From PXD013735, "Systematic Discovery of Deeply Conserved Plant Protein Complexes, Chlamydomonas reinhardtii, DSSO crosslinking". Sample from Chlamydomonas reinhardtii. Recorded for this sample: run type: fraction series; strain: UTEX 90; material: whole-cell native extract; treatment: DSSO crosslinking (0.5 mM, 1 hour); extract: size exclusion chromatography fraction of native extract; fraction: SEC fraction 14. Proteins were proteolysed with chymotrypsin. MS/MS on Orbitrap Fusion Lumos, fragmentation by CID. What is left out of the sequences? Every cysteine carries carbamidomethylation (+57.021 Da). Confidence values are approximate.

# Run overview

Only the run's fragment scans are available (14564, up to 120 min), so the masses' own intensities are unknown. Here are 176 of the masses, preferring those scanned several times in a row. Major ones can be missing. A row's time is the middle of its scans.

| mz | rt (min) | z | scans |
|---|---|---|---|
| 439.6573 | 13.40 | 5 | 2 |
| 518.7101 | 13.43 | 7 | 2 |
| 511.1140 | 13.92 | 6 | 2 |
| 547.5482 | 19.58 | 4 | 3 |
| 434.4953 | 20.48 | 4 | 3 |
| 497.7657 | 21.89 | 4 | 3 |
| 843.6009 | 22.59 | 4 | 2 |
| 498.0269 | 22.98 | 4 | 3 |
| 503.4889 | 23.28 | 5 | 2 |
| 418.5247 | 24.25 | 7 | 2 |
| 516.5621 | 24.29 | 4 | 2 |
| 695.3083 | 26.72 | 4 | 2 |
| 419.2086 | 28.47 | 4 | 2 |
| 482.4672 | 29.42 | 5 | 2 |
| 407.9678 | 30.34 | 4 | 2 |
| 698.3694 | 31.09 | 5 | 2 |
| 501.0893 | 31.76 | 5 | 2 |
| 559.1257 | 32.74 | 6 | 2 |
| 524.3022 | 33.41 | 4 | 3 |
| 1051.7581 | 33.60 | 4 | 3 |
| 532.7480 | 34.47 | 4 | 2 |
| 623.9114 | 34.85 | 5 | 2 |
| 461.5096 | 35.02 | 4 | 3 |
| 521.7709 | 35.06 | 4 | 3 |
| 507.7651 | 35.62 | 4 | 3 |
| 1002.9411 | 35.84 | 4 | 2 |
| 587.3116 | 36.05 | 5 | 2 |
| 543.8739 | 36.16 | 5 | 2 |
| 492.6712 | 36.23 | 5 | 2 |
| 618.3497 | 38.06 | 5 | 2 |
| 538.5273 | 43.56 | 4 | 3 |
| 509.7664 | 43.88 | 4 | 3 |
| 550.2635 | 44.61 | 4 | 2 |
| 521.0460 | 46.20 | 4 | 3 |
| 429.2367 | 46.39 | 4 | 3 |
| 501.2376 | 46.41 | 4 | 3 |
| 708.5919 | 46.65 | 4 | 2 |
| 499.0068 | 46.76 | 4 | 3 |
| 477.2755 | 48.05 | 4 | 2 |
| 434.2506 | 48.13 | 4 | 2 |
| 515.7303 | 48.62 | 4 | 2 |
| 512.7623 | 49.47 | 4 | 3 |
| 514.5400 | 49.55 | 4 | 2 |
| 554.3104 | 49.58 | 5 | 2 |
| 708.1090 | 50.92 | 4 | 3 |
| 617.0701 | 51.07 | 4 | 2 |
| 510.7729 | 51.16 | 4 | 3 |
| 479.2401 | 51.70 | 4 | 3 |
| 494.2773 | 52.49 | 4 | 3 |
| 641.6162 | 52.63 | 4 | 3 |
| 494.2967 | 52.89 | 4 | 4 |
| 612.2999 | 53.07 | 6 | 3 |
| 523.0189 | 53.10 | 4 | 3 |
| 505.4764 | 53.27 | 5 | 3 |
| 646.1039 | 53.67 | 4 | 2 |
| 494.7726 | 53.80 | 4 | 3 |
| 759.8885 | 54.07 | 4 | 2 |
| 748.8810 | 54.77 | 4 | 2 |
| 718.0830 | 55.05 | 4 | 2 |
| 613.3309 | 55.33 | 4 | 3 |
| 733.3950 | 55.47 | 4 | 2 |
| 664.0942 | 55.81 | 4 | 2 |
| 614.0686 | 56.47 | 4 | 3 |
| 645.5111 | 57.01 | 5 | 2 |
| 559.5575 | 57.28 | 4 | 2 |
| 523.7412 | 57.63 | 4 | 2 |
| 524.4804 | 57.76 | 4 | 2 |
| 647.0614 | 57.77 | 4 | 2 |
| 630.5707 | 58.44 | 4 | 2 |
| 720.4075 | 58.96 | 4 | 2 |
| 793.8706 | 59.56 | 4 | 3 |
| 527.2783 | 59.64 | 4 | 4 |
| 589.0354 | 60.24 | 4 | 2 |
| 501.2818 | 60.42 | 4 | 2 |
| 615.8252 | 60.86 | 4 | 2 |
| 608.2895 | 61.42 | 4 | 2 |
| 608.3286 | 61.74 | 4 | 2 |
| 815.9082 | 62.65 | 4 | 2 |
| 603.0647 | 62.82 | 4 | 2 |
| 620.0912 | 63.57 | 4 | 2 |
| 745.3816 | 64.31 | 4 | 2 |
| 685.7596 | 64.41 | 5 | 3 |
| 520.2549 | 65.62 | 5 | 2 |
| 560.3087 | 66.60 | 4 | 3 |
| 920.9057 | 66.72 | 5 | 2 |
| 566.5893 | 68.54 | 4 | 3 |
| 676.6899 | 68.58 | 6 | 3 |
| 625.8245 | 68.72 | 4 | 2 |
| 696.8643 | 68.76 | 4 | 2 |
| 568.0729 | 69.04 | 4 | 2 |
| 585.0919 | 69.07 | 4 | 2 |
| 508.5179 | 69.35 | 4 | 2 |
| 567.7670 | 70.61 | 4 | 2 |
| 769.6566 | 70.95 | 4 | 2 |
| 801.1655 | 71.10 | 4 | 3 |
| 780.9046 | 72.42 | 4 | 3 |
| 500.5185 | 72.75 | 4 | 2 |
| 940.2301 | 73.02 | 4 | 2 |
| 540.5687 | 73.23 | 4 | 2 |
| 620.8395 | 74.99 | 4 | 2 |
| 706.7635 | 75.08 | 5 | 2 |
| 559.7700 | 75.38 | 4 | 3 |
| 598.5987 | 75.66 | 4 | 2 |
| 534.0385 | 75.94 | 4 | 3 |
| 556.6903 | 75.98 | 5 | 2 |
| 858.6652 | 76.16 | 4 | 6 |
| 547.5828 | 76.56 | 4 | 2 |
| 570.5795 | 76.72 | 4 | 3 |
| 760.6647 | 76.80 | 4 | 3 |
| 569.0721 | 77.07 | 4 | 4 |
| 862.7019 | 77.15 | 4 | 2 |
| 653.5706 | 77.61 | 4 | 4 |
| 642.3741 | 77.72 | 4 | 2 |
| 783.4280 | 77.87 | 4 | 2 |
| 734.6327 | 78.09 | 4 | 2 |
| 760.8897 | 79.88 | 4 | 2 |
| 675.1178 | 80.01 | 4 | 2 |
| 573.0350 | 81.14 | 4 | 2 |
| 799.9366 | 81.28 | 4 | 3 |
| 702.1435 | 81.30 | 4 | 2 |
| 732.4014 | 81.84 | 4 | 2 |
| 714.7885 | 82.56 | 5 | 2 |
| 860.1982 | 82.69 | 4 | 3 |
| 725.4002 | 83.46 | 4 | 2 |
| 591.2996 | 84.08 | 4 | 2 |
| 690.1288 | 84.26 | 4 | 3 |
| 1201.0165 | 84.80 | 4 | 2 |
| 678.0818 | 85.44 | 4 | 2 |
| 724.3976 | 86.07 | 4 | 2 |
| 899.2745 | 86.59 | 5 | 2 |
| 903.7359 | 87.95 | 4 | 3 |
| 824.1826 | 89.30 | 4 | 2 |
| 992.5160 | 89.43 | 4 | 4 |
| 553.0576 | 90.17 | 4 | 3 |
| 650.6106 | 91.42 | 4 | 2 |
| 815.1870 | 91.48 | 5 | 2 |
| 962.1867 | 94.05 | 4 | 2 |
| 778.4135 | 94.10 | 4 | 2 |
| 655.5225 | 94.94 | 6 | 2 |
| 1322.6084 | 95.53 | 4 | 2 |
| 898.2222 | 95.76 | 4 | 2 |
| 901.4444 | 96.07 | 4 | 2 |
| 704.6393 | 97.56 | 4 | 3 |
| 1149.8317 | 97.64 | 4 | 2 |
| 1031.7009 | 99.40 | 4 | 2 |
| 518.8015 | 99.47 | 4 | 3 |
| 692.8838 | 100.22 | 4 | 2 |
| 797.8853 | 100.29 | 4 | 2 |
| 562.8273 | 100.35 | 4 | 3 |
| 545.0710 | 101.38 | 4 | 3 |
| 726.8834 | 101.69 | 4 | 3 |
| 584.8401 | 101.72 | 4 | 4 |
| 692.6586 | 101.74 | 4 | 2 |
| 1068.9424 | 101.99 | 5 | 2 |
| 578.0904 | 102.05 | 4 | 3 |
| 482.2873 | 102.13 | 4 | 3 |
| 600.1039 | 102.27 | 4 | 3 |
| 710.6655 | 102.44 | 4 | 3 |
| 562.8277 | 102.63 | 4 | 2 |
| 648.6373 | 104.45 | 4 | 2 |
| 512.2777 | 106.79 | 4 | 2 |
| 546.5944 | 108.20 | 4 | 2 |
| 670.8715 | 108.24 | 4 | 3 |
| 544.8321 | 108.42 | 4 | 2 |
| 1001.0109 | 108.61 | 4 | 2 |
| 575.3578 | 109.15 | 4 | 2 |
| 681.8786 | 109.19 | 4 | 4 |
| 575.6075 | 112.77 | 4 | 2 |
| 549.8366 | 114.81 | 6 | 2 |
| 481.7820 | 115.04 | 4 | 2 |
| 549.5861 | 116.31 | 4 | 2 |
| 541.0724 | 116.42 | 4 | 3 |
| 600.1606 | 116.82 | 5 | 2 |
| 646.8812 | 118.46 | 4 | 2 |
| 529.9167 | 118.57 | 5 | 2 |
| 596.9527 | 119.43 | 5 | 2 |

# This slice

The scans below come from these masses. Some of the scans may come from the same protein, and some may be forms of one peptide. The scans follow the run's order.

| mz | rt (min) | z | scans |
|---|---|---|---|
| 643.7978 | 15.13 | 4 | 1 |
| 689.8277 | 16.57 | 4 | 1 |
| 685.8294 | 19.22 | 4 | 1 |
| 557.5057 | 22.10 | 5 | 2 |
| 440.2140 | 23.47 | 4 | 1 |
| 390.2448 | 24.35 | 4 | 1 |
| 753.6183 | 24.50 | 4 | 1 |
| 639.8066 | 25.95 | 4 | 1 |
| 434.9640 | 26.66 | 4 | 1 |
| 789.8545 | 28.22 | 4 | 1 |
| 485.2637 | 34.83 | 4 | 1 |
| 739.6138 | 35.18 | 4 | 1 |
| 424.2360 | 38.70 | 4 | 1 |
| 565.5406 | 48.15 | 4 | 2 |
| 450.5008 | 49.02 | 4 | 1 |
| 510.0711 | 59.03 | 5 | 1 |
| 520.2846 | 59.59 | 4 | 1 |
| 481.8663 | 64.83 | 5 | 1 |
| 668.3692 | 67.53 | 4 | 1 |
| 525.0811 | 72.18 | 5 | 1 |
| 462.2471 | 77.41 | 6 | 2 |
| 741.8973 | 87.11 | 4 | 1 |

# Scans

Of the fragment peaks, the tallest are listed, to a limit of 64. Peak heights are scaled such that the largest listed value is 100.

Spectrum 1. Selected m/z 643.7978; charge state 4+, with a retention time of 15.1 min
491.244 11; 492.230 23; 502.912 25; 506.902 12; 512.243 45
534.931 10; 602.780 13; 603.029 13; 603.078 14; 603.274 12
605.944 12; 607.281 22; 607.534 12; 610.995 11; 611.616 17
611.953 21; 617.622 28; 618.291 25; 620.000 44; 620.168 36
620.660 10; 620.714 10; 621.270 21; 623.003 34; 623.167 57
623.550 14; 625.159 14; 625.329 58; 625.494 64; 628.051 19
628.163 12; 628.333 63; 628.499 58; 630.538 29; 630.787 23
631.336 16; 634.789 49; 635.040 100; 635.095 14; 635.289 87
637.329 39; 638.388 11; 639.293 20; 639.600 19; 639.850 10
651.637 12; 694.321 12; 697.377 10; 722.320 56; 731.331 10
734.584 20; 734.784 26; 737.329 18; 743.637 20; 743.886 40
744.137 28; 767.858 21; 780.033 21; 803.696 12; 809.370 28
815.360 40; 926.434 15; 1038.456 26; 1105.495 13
Fragment assignments: y4 at 492.230 | y5 +E at 621.270 | y6 +T at 722.320 | y9 +STQ at 1038.456 | y22+++ at 815.360 | b14++ at 767.858 | b14+++ at 512.243 | b17+++ +STQ at 617.622 | b19+++ +TE at 694.321 | b20++ +E at 1105.495 | b20+++ at 737.329 | b21+++ +K at 780.033 | p-H2O++++ at 639.293
Peptide call: KEGSRDSADKDM[+15.9949]VVSTQTEEKSE, fairly high, 90%
From: Uncharacterized protein (CHLRE_07g352850v5, A8IUC3)

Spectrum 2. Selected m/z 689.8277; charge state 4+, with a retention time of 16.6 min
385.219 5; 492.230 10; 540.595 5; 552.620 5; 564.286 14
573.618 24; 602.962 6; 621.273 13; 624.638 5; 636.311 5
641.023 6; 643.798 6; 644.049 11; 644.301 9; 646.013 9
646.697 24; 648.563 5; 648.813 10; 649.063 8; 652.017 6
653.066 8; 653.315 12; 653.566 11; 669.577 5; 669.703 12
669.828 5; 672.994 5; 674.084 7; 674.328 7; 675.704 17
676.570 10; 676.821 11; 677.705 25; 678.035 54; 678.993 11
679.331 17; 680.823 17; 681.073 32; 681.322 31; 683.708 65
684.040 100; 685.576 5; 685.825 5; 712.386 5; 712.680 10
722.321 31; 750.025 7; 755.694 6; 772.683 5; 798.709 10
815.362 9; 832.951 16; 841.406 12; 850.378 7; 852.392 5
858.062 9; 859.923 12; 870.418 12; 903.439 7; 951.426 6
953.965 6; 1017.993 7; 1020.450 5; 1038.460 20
Relative to scan 1, this peptide measures about 184.12 Da heavier. The peaks in common include that scan's y4, y5, y6, y9 and y22+++. Shifted by that mass, divided by the ion's charge: that scan's b14++ to 859.923 (b16++ here), b14+++ to 573.618 (b16+++ here), b17+++ to 678.993 (b19+++ here), b19+++ to 755.694 (b21+++ here), b20+++ to 798.709 (b22+++ here).
Fragment assignments: y4 at 492.230 | y5 +E at 621.273 | y6 +T at 722.321 | y7 +Q at 850.378 | y8 +T at 951.426 | y9 +S at 1038.460 | y22+++ at 815.362 | y23+++ +K at 858.062 | y23++++ at 643.798 | b15+++ at 540.595 | b16++ +V at 859.923 | b16+++ at 573.618 | b17++ +S at 903.439 | b18++ +T at 953.965 | b18+++ at 636.311 | b19++ +Q at 1017.993 | b19+++ at 678.993 | b20+++ +T at 712.680 | b21+++ +E at 755.694 | b22+++ +E at 798.709 | b23+++ +K at 841.406 | b24+++ +S at 870.418 | y9-H2O at 1020.450 | p-NH3++++ at 685.576 | y23++++ isotope at 644.049 | y23++++ 2nd isotope at 644.301 | b19+++ isotope at 679.331 | p-NH3++++ isotope at 685.825
Peptide call: ALKEGSRDSADKDM[+15.9949]VVSTQTEEKSE, high, 99%
From: Uncharacterized protein (CHLRE_07g352850v5, A8IUC3)

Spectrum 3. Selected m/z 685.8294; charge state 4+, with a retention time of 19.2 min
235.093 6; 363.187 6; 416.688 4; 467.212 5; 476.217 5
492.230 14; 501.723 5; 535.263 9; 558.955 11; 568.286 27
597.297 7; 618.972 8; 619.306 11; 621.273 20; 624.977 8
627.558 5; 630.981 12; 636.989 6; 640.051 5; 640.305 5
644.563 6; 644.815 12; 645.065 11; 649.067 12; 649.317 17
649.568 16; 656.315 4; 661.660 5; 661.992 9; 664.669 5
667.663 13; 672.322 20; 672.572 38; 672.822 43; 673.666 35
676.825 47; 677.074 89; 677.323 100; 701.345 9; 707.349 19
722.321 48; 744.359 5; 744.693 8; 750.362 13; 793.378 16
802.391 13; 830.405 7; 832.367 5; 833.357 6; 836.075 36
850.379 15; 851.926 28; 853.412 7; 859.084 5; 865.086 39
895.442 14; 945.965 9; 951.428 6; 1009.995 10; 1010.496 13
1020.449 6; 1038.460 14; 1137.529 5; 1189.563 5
Compared with scan 2, this peptide measures about 15.99 Da lighter. Recurring here: that scan's y4, y5, y6, y7, y8 and y9. Moved by the same mass, divided by the ion's charge: that scan's b15+++ to 535.263, b16++ to 851.926, b16+++ to 568.286, b17++ to 895.442, b18++ to 945.965.
Fragment assignments: y2 +SE at 235.093 | y3 +K at 363.187 | y4 +E at 492.230 | y5 +E at 621.273 | y6 +T at 722.321 | y7 +Q at 850.379 | y8 +T at 951.428 | y8++ at 476.217 | y9 +S at 1038.460 | y10 +V at 1137.529 | b15++ at 802.391 | b15+++ at 535.263 | b16++ +V at 851.926 | b16+++ at 568.286 | b17++ +S at 895.442 | b17+++ at 597.297 | b18++ +T at 945.965 | b18+++ at 630.981 | b19++ +Q at 1009.995 | b19+++ at 673.666 | b20+++ +T at 707.349 | b21+++ +E at 750.362 | b22++ +E at 1189.563 | b22+++ at 793.378 | b23+++ +K at 836.075 | b24+++ +S at 865.086 | y7-H2O at 832.367 | y7-NH3 at 833.357 | y7-H2O++ at 416.688 | y8-H2O++ at 467.212 | y9-H2O at 1020.449 | b19++ isotope at 1010.496
Peptide call: ALKEGSRDSADKDMVVSTQTEEKSE, fairly high, 90%
From: Uncharacterized protein (CHLRE_07g352850v5, A8IUC3)

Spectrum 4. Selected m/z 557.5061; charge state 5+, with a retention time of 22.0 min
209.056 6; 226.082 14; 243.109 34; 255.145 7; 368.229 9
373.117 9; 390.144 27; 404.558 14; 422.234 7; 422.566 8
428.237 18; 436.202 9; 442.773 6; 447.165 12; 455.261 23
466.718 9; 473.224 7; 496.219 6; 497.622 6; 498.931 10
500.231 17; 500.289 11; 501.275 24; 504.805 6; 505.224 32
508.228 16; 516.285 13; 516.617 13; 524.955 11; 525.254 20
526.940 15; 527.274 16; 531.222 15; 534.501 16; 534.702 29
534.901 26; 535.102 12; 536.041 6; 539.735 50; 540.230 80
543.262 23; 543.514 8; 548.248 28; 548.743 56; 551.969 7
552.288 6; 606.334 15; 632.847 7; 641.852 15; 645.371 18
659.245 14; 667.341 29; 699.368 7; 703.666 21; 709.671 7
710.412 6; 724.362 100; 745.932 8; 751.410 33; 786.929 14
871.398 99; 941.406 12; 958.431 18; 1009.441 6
Fragment assignments: y11++ at 645.371 | y13++ +PD at 751.410 | y13+++ at 501.275 | y14++ +A at 786.929 | y14+++ at 524.955 | y23^5 at 534.501 | b10++ at 606.334 | b10+++ at 404.558 | b11++ +A at 641.852 | b11+++ at 428.237 | b13+++ +PD at 498.931 | b11-H2O++ at 632.847 | y23^5 isotope at 534.702 | y23^5 2nd isotope at 534.901 | y23^5 3rd isotope at 535.102
Peptide call: DNRTRKTNPKAPDFVRKDDRAVAL, low, 60%
From: 38 kDa RNA-binding protein (RB38, Q6EMK7), if the peptide is right

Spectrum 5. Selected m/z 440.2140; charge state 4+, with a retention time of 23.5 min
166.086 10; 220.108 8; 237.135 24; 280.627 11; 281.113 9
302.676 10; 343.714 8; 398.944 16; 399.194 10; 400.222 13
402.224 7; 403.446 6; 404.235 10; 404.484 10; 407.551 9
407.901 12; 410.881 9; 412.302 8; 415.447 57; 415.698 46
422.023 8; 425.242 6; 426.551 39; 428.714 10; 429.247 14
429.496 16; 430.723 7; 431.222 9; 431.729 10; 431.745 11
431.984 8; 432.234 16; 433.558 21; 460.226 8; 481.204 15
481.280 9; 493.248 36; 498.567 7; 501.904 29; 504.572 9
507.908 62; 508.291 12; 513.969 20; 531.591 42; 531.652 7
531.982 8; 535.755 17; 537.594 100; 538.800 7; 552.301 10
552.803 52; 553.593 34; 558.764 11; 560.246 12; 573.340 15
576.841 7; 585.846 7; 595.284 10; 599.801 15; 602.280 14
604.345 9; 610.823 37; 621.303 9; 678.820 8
Fragment assignments: y1 +F at 166.086 | y2 +D at 281.113 | y5 +AAH at 560.246 | y5++ at 280.627 | y12+++ at 426.551 | y14+++ +ED at 507.908 | y15+++ +H at 553.593 | y15++++ at 415.447 | b2 +VH at 237.135 | b4 +ED at 481.204 | b10++ at 535.755 | b11++ +K at 599.801 | b14+++ +AAH at 493.248 | b15+++ +D at 531.591 | y15++++ isotope at 415.698
Peptide call: VHEDYARAGAKAAHDF, fairly high, 90%
From: Ribosome assembly factor mrt4 (CHLRE_06g261700v5, A0A2K3DMS1)

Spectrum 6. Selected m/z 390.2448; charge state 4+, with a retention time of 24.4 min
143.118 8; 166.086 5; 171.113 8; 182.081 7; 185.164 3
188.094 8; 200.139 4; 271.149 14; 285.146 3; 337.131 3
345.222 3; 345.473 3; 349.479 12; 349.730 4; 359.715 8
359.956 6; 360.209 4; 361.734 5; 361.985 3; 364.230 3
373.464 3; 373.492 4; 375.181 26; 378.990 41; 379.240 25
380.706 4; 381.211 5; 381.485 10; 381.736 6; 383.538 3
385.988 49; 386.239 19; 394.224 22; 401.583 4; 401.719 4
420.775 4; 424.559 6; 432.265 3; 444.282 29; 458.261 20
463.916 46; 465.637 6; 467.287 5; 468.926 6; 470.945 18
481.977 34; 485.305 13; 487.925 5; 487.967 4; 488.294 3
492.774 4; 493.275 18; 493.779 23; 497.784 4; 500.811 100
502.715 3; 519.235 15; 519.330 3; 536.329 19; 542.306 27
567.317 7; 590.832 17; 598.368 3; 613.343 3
Fragment assignments: y1 +Y at 182.081 | y6++ at 359.715 | y10+++ at 401.583 | y11+++ +K at 444.282 | y12+++ +L at 481.977 | y12++++ at 361.734 | b7++ at 420.775 | a2 at 200.139 | p-NH3++++ at 385.988 | y12++++ isotope at 361.985 | p-NH3++++ isotope at 386.239
Peptide call: NLKRISKPGLRIY, medium, 70%
From: Small ribosomal subunit protein uS8c (rps8, P59775), if the peptide is right

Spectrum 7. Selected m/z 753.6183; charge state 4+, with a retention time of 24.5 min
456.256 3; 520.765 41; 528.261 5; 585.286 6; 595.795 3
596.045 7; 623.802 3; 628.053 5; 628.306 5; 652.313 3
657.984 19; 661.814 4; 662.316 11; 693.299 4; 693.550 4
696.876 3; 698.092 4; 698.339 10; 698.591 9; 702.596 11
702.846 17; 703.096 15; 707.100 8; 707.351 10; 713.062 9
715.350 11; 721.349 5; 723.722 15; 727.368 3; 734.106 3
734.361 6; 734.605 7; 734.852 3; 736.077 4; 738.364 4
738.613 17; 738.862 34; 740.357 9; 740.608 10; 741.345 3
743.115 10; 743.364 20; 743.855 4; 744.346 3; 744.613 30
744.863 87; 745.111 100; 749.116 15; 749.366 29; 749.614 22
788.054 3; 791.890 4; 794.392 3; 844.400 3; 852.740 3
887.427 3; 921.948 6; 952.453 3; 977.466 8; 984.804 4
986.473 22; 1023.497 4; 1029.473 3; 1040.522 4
Fragment assignments: y14++ at 715.350 | y17++ +RQE at 921.948 | y18++ +E at 986.473 | y18+++ at 657.984 | y25+++ at 852.740 | y28+++ +VAE at 952.453 | b4 at 456.256 | b11 at 1040.522 | b11++ at 520.765 | b12++ +E at 585.286 | b14++ +RQ at 727.368 | b15++ +E at 791.890 | b15+++ at 528.261 | y18-H2O++ at 977.466 | b11-NH3 at 1023.497 | p-H2O++++ at 749.116 | p-NH3++++ at 749.366 | p-NH3++++ isotope at 749.614
Peptide call: RVAERAAGGGDERQEGGGGRRGAEELANW, low, 60%
From: 38 kDa RNA-binding protein (RB38, Q6EMK7), if the peptide is right

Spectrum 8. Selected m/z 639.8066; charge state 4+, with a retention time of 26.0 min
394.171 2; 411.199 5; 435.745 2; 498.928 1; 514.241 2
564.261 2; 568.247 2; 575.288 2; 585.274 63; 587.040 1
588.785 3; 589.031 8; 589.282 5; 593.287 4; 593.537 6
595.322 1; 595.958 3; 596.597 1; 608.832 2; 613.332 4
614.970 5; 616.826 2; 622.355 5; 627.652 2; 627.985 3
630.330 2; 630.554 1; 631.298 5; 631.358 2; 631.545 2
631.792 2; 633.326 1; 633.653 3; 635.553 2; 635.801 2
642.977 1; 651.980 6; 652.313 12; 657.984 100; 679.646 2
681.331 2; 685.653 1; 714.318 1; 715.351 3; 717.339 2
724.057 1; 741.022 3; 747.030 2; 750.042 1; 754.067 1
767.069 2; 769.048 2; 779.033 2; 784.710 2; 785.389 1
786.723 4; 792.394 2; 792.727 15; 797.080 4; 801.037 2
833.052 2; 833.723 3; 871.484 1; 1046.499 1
Fragment assignments: y14++ at 715.351 | y17+++ +RQE at 614.970 | y18+++ +E at 657.984 | b7 at 585.274 | b8 +E at 714.318 | b11++ +RQE at 564.261 | b24+++ at 784.710 | b7-NH3 at 568.247 | p-NH3++++ at 635.553 | p-NH3++++ isotope at 635.801
Peptide call: RAAGGGDERQEGGGGRRGAEELANW, low, 60%
From: 38 kDa RNA-binding protein (RB38, Q6EMK7), if the peptide is right

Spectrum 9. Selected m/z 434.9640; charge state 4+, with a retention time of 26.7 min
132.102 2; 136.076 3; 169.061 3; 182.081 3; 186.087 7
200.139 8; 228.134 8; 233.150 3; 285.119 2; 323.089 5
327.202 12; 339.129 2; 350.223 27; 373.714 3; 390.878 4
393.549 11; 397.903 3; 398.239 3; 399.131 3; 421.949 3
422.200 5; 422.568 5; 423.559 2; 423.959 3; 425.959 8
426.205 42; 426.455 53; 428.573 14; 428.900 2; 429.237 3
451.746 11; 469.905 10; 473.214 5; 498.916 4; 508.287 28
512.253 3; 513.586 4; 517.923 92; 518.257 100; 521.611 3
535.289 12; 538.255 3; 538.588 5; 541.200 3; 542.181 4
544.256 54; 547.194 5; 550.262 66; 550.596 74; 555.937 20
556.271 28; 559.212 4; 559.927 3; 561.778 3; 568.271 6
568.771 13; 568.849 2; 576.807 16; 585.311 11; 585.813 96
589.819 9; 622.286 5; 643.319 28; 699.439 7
Fragment assignments: y1 +Y at 182.081 | y7++ at 451.746 | y8++ +L at 508.287 | y9++ +Y at 589.819 | y9+++ at 393.549 | y11+++ +ND at 469.905 | y12+++ +S at 498.916 | y13+++ +G at 517.923 | y14+++ +N at 555.937 | b2 +AN at 186.087 | b6 at 559.212 | b2-NH3 at 169.061 | b6-H2O at 541.200 | b6-NH3 at 542.181 | immonium Y at 136.076 | y13+++ isotope at 518.257 | y14+++ isotope at 556.271
Peptide call: ANGSNDYLAREKVHY, high, 99%
From: alcohol dehydrogenase (adhE, Q1RS84)

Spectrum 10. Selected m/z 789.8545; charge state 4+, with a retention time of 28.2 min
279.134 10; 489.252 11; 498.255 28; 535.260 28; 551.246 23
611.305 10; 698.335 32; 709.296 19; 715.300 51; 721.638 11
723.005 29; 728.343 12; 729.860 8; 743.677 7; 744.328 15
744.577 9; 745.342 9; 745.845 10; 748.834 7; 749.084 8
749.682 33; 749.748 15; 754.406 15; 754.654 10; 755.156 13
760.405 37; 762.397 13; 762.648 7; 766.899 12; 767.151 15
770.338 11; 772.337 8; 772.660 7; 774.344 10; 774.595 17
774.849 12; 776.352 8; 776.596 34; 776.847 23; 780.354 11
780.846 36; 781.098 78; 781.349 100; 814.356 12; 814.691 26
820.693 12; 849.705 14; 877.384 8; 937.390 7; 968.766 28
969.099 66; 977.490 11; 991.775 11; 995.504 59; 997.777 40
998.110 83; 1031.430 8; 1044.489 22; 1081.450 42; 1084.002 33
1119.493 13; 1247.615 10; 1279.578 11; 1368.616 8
Fragment assignments: y5 at 611.305 | y6 +S at 698.335 | y9 +PTV at 995.504 | y9++ at 498.255 | b20++ at 1081.450 | b27+++ at 968.766 | b28+++ +S at 997.777 | y9-H2O at 977.490 | y9-H2O++ at 489.252 | b27+++ isotope at 969.099 | b28+++ isotope at 998.110
Peptide call: ARDSSSSSTCNM[+15.9949]DTEKVSTTPTVSTKESF, low, 60%
From: Uncharacterized protein (CHLRE_07g321400v5, A0A2K3DJ22), if the peptide is right

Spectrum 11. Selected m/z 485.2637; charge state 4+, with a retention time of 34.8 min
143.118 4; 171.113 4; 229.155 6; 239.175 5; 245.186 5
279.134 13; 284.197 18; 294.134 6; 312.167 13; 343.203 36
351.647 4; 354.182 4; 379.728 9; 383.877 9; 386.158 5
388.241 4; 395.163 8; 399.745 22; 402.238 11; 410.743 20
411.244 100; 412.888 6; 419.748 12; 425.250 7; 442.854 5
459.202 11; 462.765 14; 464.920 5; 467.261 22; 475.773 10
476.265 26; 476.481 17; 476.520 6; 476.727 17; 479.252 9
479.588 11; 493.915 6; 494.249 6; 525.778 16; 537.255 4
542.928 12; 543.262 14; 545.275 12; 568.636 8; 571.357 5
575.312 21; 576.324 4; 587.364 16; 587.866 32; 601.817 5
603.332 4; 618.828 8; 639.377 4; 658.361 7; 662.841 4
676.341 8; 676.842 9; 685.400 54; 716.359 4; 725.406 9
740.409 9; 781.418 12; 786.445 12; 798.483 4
Fragment assignments: y9++ at 545.275 | y10++ +L at 601.817 | y11++ +L at 658.361 | b6++ at 312.167 | b8++ +LL at 425.250
Peptide call: GRPPSQLLPNERRAAEF, low, 60%
From: Uncharacterized protein (CHLRE_12g527550v5, A8J5D4), if the peptide is right

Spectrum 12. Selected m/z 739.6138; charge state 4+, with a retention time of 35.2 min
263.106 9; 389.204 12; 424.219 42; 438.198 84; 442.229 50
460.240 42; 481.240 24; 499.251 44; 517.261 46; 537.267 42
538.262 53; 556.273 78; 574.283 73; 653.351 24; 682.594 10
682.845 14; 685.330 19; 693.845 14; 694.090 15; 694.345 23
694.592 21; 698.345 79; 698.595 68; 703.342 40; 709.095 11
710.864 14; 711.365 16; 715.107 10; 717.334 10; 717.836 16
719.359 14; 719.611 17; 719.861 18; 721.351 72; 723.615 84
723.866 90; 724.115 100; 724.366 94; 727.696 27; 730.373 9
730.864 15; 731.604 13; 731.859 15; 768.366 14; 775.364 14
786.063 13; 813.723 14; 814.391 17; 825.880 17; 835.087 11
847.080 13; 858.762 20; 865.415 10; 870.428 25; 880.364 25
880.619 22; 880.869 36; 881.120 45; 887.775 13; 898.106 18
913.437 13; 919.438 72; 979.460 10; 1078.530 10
Fragment assignments: y8 at 979.460 | y9 +V at 1078.530 | y11++ +KV at 653.351 | y12++ +D at 710.864 | y13+++ +E at 517.261 | y19+++ at 727.696 | y21+++ +EE at 813.723 | y23+++ +AV at 870.428 | y24+++ +M[+15.9949] at 919.438 | b7 at 775.364 | b14++ at 768.366 | b15++ +D at 825.880 | b21+++ at 786.063 | b22+++ +F at 835.087 | b23+++ +A at 858.762 | b24+++ +S at 887.775 | b7-CH4SO at 711.365 | p-CH4SO++++ at 723.615 | p-CH4SO++++ isotope at 723.866 | p-CH4SO++++ 2nd isotope at 724.115 | p-CH4SO++++ 3rd isotope at 724.366
Peptide call: AKM[+15.9949]AVEETRM[+15.9949]GVAEDKVVKNHFASEF, high, 99%
From: alcohol dehydrogenase (adhE, Q1RS84)

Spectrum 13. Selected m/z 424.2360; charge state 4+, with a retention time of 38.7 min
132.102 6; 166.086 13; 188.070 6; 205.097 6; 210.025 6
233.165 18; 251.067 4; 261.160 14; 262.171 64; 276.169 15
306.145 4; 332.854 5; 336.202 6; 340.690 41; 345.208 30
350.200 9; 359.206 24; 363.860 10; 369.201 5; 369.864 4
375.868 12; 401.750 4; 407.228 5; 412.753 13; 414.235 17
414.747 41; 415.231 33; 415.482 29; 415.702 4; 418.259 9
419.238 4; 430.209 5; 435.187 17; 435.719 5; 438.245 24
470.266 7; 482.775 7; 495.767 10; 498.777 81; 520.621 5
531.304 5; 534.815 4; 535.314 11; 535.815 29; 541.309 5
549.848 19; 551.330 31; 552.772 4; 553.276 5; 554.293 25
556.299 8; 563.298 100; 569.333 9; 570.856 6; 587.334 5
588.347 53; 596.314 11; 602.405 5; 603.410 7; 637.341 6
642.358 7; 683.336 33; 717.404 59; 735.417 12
Fragment assignments: y1 +L at 132.102 | y8++ at 412.753 | y9++ +D at 470.266 | y10++ +G at 498.777 | y10+++ at 332.854 | y11++ +E at 563.298 | y11+++ at 375.868 | b8++ at 435.719 | y11-H2O++ at 554.293 | b4-H2O at 438.245 | b5-H2O at 551.330 | b5-H2O++ at 276.169 | b6-H2O++ at 340.690 | b7-H2O++ at 369.201 | int GDLK at 414.235
Peptide call: EGRLIEGDLKTGGHVL, fairly high, 90%
From: Protein kinase domain-containing protein (CHLRE_12g511850v5, A0A2K3D2I5)

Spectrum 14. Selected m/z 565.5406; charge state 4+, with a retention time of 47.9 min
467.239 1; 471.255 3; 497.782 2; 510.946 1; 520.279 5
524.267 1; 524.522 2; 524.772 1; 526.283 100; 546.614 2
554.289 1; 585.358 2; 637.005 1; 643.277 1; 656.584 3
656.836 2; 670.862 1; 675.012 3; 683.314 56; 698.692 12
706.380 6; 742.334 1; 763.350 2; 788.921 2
Fragment assignments: y9++ at 497.782 | y14++ at 788.921 | y14+++ at 526.283 | b3 +RYF at 467.239 | b5 +TD at 683.314 | b17+++ at 675.012 | b18+++ +A at 698.692
Peptide call: RYFTDPAERESVKKSIDAF, fairly high, 90%
From: Cyanobacterial aminoacyl-tRNA synthetase CAAD domain-containing protein (CHLRE_10g433950v5, A8IAW5)

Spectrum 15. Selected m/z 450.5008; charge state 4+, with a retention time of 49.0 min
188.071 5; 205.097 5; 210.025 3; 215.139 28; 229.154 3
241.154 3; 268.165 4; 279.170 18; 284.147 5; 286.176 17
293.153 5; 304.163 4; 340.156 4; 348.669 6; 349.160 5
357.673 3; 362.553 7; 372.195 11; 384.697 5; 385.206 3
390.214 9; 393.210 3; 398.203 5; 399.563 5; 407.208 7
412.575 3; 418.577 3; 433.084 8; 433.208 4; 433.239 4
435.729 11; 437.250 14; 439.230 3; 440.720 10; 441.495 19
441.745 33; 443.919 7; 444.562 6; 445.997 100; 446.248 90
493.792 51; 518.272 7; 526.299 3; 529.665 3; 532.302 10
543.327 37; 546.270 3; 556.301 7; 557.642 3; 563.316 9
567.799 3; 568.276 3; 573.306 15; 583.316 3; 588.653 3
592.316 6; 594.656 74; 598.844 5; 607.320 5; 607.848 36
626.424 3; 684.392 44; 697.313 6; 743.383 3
Fragment assignments: y1 +W at 205.097 | y3 +GK at 390.214 | y4 +Q at 518.272 | y7++ +KQV at 437.250 | y8++ +L at 493.792 | y9++ +V at 543.327 | y9+++ at 362.553 | y10++ +E at 607.848 | y14+++ at 557.642 | b5++ at 293.153 | b6++ +E at 357.673 | b7++ +V at 407.208 | b14+++ at 532.302 | y10-H2O++ at 598.844 | b4-NH3 at 439.230 | b5-NH3 at 568.276 | b5-H2O++ at 284.147 | b6-NH3 at 697.313 | b6-H2O++ at 348.669 | b6-NH3++ at 349.160 | b7-H2O++ at 398.203 | b10-NH3++ at 583.316 | p-H2O++++ at 445.997 | p-NH3++++ at 446.248
Peptide call: QKQAEEVLKQVQGKW, high, 99%
From: Cyanobacterial aminoacyl-tRNA synthetase CAAD domain-containing protein (CHLRE_10g433950v5, A8IAW5)

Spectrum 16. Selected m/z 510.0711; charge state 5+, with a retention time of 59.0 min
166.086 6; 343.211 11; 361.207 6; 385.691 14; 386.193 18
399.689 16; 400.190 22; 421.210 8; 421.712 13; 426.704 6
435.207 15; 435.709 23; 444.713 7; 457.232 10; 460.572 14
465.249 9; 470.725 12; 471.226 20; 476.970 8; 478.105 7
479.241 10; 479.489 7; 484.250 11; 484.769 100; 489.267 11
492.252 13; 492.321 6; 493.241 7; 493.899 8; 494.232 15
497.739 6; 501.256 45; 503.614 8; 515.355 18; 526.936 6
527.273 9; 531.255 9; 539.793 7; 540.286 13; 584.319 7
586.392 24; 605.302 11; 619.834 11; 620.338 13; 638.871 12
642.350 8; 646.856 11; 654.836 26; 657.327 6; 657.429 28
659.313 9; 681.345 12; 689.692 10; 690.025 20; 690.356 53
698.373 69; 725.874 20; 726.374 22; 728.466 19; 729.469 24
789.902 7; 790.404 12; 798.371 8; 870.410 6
Fragment assignments: y1 +F at 166.086 | y5++ at 343.211 | y8++ +PAD at 484.769 | y10++ +AQ at 584.319 | y11++ +A at 619.834 | y18+++ at 689.692 | b10++ at 605.302 | b11++ +V at 654.836 | b12++ +A at 690.356 | b12+++ at 460.572 | b13++ +A at 725.874 | b13+++ at 484.250 | b14++ +Q at 789.902 | b14+++ at 526.936 | y9-H2O++ at 539.793 | y9-NH3++ at 540.286 | b12-H2O++ at 681.345 | int VDEL at 457.232 | b14+++ isotope at 527.273 | y11++ isotope at 620.338 | y18+++ isotope at 690.025 | b13++ isotope at 726.374 | b14++ isotope at 790.404
Peptide call: RHSVDELRDTVAAQPADLHIRF, fairly high, 90%
From: DUF1421 domain-containing protein (CHLRE_13g590650v5, A0A2K3D123)

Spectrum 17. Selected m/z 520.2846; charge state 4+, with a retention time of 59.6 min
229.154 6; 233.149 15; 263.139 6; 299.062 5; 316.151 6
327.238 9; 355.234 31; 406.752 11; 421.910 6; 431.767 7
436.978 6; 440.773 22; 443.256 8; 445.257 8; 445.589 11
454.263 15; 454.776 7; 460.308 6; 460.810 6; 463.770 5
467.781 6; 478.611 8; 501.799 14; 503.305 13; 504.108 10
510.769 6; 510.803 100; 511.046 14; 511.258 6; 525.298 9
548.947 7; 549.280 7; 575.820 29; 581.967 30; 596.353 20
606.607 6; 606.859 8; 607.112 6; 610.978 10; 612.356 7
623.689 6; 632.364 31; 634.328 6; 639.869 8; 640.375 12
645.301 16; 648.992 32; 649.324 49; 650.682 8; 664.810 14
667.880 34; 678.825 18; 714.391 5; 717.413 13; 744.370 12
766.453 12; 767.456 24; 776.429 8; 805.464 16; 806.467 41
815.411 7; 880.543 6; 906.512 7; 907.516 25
Fragment assignments: y8++ at 467.781 | y9++ +D at 525.298 | y10++ +T at 575.820 | y11++ +L at 632.364 | y11+++ at 421.910 | y12++ +A at 667.880 | y12+++ at 445.589 | y13++ +V at 717.413 | y13+++ at 478.611 | y18+++ at 650.682 | b6 at 645.301 | b7 +V at 744.370 | b8 +A at 815.411
Peptide call: KGGCLEVALTDLRGKSRAF, fairly high, 90%
From: alcohol dehydrogenase (adhE, Q1RS84)

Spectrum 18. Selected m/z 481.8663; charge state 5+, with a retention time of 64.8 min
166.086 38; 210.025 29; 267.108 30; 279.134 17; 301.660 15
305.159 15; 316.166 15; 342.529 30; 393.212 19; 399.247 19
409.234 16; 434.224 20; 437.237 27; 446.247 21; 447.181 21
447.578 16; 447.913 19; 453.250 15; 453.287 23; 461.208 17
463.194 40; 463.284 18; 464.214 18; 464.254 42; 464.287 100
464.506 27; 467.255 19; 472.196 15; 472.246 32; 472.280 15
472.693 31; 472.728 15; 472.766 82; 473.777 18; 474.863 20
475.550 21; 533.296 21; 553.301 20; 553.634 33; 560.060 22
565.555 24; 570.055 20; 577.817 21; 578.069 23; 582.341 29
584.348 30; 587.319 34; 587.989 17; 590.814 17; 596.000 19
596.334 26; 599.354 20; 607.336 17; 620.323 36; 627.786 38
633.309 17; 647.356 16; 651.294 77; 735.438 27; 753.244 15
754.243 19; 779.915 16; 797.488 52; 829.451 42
Fragment assignments: y4 at 434.224 | y5 +V at 533.296 | y6 +S at 620.323 | y11++ at 590.814 | y12++ +I at 647.356 | b9+++ at 342.529 | b11+++ +SI at 409.234 | b12+++ +D at 447.578 | b14++ +AF at 779.915 | b15++ +V at 829.451 | b15+++ at 553.301 | b16+++ +K at 596.000 | y6-H2O++ at 301.660 | b12+++ isotope at 447.913 | b15+++ isotope at 553.634 | b16+++ isotope at 596.334
Peptide call: PAERESVKKSIDAFVKSVTGEK, fairly high, 90%
From: Cyanobacterial aminoacyl-tRNA synthetase CAAD domain-containing protein (CHLRE_10g433950v5, A8IAW5)

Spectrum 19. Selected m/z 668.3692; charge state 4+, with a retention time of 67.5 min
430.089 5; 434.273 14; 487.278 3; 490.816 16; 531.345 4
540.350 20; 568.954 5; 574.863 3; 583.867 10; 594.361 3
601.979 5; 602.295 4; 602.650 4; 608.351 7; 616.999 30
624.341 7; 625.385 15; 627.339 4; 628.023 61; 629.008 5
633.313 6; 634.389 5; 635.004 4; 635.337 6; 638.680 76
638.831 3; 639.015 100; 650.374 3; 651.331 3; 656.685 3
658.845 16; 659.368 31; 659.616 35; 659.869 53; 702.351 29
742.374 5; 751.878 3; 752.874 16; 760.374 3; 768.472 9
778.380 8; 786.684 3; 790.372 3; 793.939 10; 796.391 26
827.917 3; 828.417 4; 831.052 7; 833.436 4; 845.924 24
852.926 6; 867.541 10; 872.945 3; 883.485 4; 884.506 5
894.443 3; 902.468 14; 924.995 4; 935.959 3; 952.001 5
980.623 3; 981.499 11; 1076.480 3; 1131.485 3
Fragment assignments: y12++ at 702.351 | y13++ +T at 752.874 | y14++ +S at 796.391 | y15++ +V at 845.924 | y16++ +I at 902.468 | y16+++ at 601.979 | y17++ +V at 952.001 | y17+++ at 635.004 | b8 at 768.472 | b9 +V at 867.541 | b9++ at 434.273 | b10 +I at 980.623 | b10++ at 490.816 | b11++ +V at 540.350 | b12++ +S at 583.867 | b13++ +T at 634.389 | b11-H2O++ at 531.345 | b12-H2O++ at 574.863 | b13-H2O++ at 625.385 | y17+++ isotope at 635.337
Peptide call: RILGGTGIVIVSTPEGLM[+15.9949]TDREARL, fairly high, 90%
From: Small ribosomal subunit protein uS8c (rps8, P59775)

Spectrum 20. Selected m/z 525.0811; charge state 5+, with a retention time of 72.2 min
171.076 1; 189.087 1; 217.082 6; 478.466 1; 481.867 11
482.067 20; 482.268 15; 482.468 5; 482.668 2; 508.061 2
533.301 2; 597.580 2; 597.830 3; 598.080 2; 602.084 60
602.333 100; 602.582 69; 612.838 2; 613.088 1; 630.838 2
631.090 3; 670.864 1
Fragment assignments: y5 at 533.301 | y22^5 at 481.867 | b2 +TD at 217.082 | a2 at 189.087 | y22^5 isotope at 482.067 | y22^5 2nd isotope at 482.268 | y22^5 3rd isotope at 482.468
Peptide call: TDPAERESVKKSIDAFVKSVTGEK, low, 60%
From: Cyanobacterial aminoacyl-tRNA synthetase CAAD domain-containing protein (CHLRE_10g433950v5, A8IAW5), if the peptide is right

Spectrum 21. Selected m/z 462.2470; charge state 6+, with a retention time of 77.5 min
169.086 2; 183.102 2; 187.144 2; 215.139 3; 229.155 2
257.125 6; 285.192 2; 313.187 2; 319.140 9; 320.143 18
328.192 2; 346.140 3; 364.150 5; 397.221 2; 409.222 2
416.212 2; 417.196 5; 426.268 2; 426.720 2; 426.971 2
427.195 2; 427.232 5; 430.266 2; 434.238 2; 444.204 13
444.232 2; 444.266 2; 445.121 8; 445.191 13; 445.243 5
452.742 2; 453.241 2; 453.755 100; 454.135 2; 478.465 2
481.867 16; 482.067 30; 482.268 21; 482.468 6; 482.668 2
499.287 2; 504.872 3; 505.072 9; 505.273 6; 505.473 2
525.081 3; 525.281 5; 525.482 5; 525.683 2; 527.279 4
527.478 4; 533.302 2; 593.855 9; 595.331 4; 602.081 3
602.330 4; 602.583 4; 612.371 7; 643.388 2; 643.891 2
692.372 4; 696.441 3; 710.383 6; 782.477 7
Fragment assignments: y5 at 533.302 | b3 +FTD at 364.150 | y4-H2O at 416.212 | y4-NH3 at 417.196 | b3-H2O at 346.140
Peptide call: FTDPAERESVKKSIDAFVKSVTGEK, low, 60%
From: Cyanobacterial aminoacyl-tRNA synthetase CAAD domain-containing protein (CHLRE_10g433950v5, A8IAW5), if the peptide is right

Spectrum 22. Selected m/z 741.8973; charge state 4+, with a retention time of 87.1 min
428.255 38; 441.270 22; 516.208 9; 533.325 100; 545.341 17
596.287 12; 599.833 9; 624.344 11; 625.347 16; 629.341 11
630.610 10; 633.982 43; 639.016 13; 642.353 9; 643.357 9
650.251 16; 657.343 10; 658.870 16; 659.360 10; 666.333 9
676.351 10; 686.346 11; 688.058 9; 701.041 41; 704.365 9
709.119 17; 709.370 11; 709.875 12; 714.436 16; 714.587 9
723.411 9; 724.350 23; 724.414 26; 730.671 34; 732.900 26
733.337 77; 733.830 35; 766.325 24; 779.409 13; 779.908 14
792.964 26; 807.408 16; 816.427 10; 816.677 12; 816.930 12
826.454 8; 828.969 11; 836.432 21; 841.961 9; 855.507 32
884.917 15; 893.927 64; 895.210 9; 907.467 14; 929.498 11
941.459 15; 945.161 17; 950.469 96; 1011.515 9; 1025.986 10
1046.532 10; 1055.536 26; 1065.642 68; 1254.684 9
Fragment assignments: y5 at 545.341 | y8 +PNV at 855.507 | y8++ at 428.255 | y10 +PL at 1065.642 | y10++ at 533.325 | y16++ at 826.454 | b12++ at 657.343 | b17++ at 893.927 | b18++ +I at 950.469 | b20++ +PL at 1055.536 | b26+++ at 907.467 | b27+++ +I at 945.161 | b17-H2O++ at 884.917 | b18-H2O++ at 941.459 | b20-H2O++ at 1046.532
Peptide call: QSQTVKNLVEDAGTEDAIPLPNVSGRIL, fairly high, 90%
From: SKP1-like protein (CHLRE_12g501200v5, A8IJ79)

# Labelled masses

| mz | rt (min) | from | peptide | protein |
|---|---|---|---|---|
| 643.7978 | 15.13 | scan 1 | KEGSRDSADKDM[+15.9949]VVSTQTEEKSE | Uncharacterized protein (A8IUC3) |
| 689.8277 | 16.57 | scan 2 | ALKEGSRDSADKDM[+15.9949]VVSTQTEEKSE | Uncharacterized protein (A8IUC3) |
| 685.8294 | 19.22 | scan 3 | ALKEGSRDSADKDMVVSTQTEEKSE | Uncharacterized protein (A8IUC3) |
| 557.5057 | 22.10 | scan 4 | DNRTRKTNPKAPDFVRKDDRAVAL (uncertain) | RB38, if the peptide is right |
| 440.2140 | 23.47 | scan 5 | VHEDYARAGAKAAHDF | Ribosome assembly factor mrt4 (A0A2K3DMS1) |
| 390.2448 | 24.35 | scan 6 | NLKRISKPGLRIY (uncertain) | rps8, if the peptide is right |
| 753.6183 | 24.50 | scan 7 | RVAERAAGGGDERQEGGGGRRGAEELANW (uncertain) | RB38, if the peptide is right |
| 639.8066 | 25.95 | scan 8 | RAAGGGDERQEGGGGRRGAEELANW (uncertain) | RB38, if the peptide is right |
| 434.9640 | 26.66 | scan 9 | ANGSNDYLAREKVHY | adhE |
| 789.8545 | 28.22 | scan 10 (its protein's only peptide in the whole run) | ARDSSSSSTCNM[+15.9949]DTEKVSTTPTVSTKESF (uncertain) | Uncharacterized protein (A0A2K3DJ22), if the peptide is right (rests on one peptide) |
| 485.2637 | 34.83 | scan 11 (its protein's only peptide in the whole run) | GRPPSQLLPNERRAAEF (uncertain) | Uncharacterized protein (A8J5D4), if the peptide is right (rests on one peptide) |
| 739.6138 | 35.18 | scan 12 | AKM[+15.9949]AVEETRM[+15.9949]GVAEDKVVKNHFASEF | adhE |
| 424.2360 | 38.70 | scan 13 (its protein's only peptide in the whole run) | EGRLIEGDLKTGGHVL | Protein kinase domain-containing protein (A0A2K3D2I5) (rests on one peptide) |
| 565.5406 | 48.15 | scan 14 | RYFTDPAERESVKKSIDAF | Cyanobacterial aminoacyl-tRNA synthetase CAAD domain-containing protein (A8IAW5) |
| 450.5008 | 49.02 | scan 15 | QKQAEEVLKQVQGKW | Cyanobacterial aminoacyl-tRNA synthetase CAAD domain-containing protein (A8IAW5) |
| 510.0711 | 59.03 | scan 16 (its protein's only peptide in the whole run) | RHSVDELRDTVAAQPADLHIRF | DUF1421 domain-containing protein (A0A2K3D123) (rests on one peptide) |
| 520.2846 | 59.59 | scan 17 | KGGCLEVALTDLRGKSRAF | adhE |
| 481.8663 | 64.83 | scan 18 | PAERESVKKSIDAFVKSVTGEK | Cyanobacterial aminoacyl-tRNA synthetase CAAD domain-containing protein (A8IAW5) |
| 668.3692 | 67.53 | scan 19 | RILGGTGIVIVSTPEGLM[+15.9949]TDREARL | rps8 |
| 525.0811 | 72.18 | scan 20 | TDPAERESVKKSIDAFVKSVTGEK (uncertain) | Cyanobacterial aminoacyl-tRNA synthetase CAAD domain-containing protein (A8IAW5), if the peptide is right |
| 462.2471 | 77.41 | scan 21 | FTDPAERESVKKSIDAFVKSVTGEK (uncertain) | Cyanobacterial aminoacyl-tRNA synthetase CAAD domain-containing protein (A8IAW5), if the peptide is right |
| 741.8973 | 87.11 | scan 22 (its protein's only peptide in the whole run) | QSQTVKNLVEDAGTEDAIPLPNVSGRIL | SKP1-like protein (A8IJ79) (rests on one peptide) |

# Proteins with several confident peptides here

- Scans 1, 2 and 3: 2 peptides of Uncharacterized protein (CHLRE_07g352850v5, A8IUC3). These scans cover residues 74-98 of its 98 residues.
- Scans 9, 12 and 17: 3 peptides of alcohol dehydrogenase (adhE, Q1RS84). These scans cover residues 127-152, 539-557 and 765-779 of its 954 residues.
- Scans 14, 15 and 18: 3 peptides of Cyanobacterial aminoacyl-tRNA synthetase CAAD domain-containing protein (CHLRE_10g433950v5, A8IAW5). These scans cover residues 55-69 and 125-151 of its 151 residues. Scans 20 and 21 may belong here too.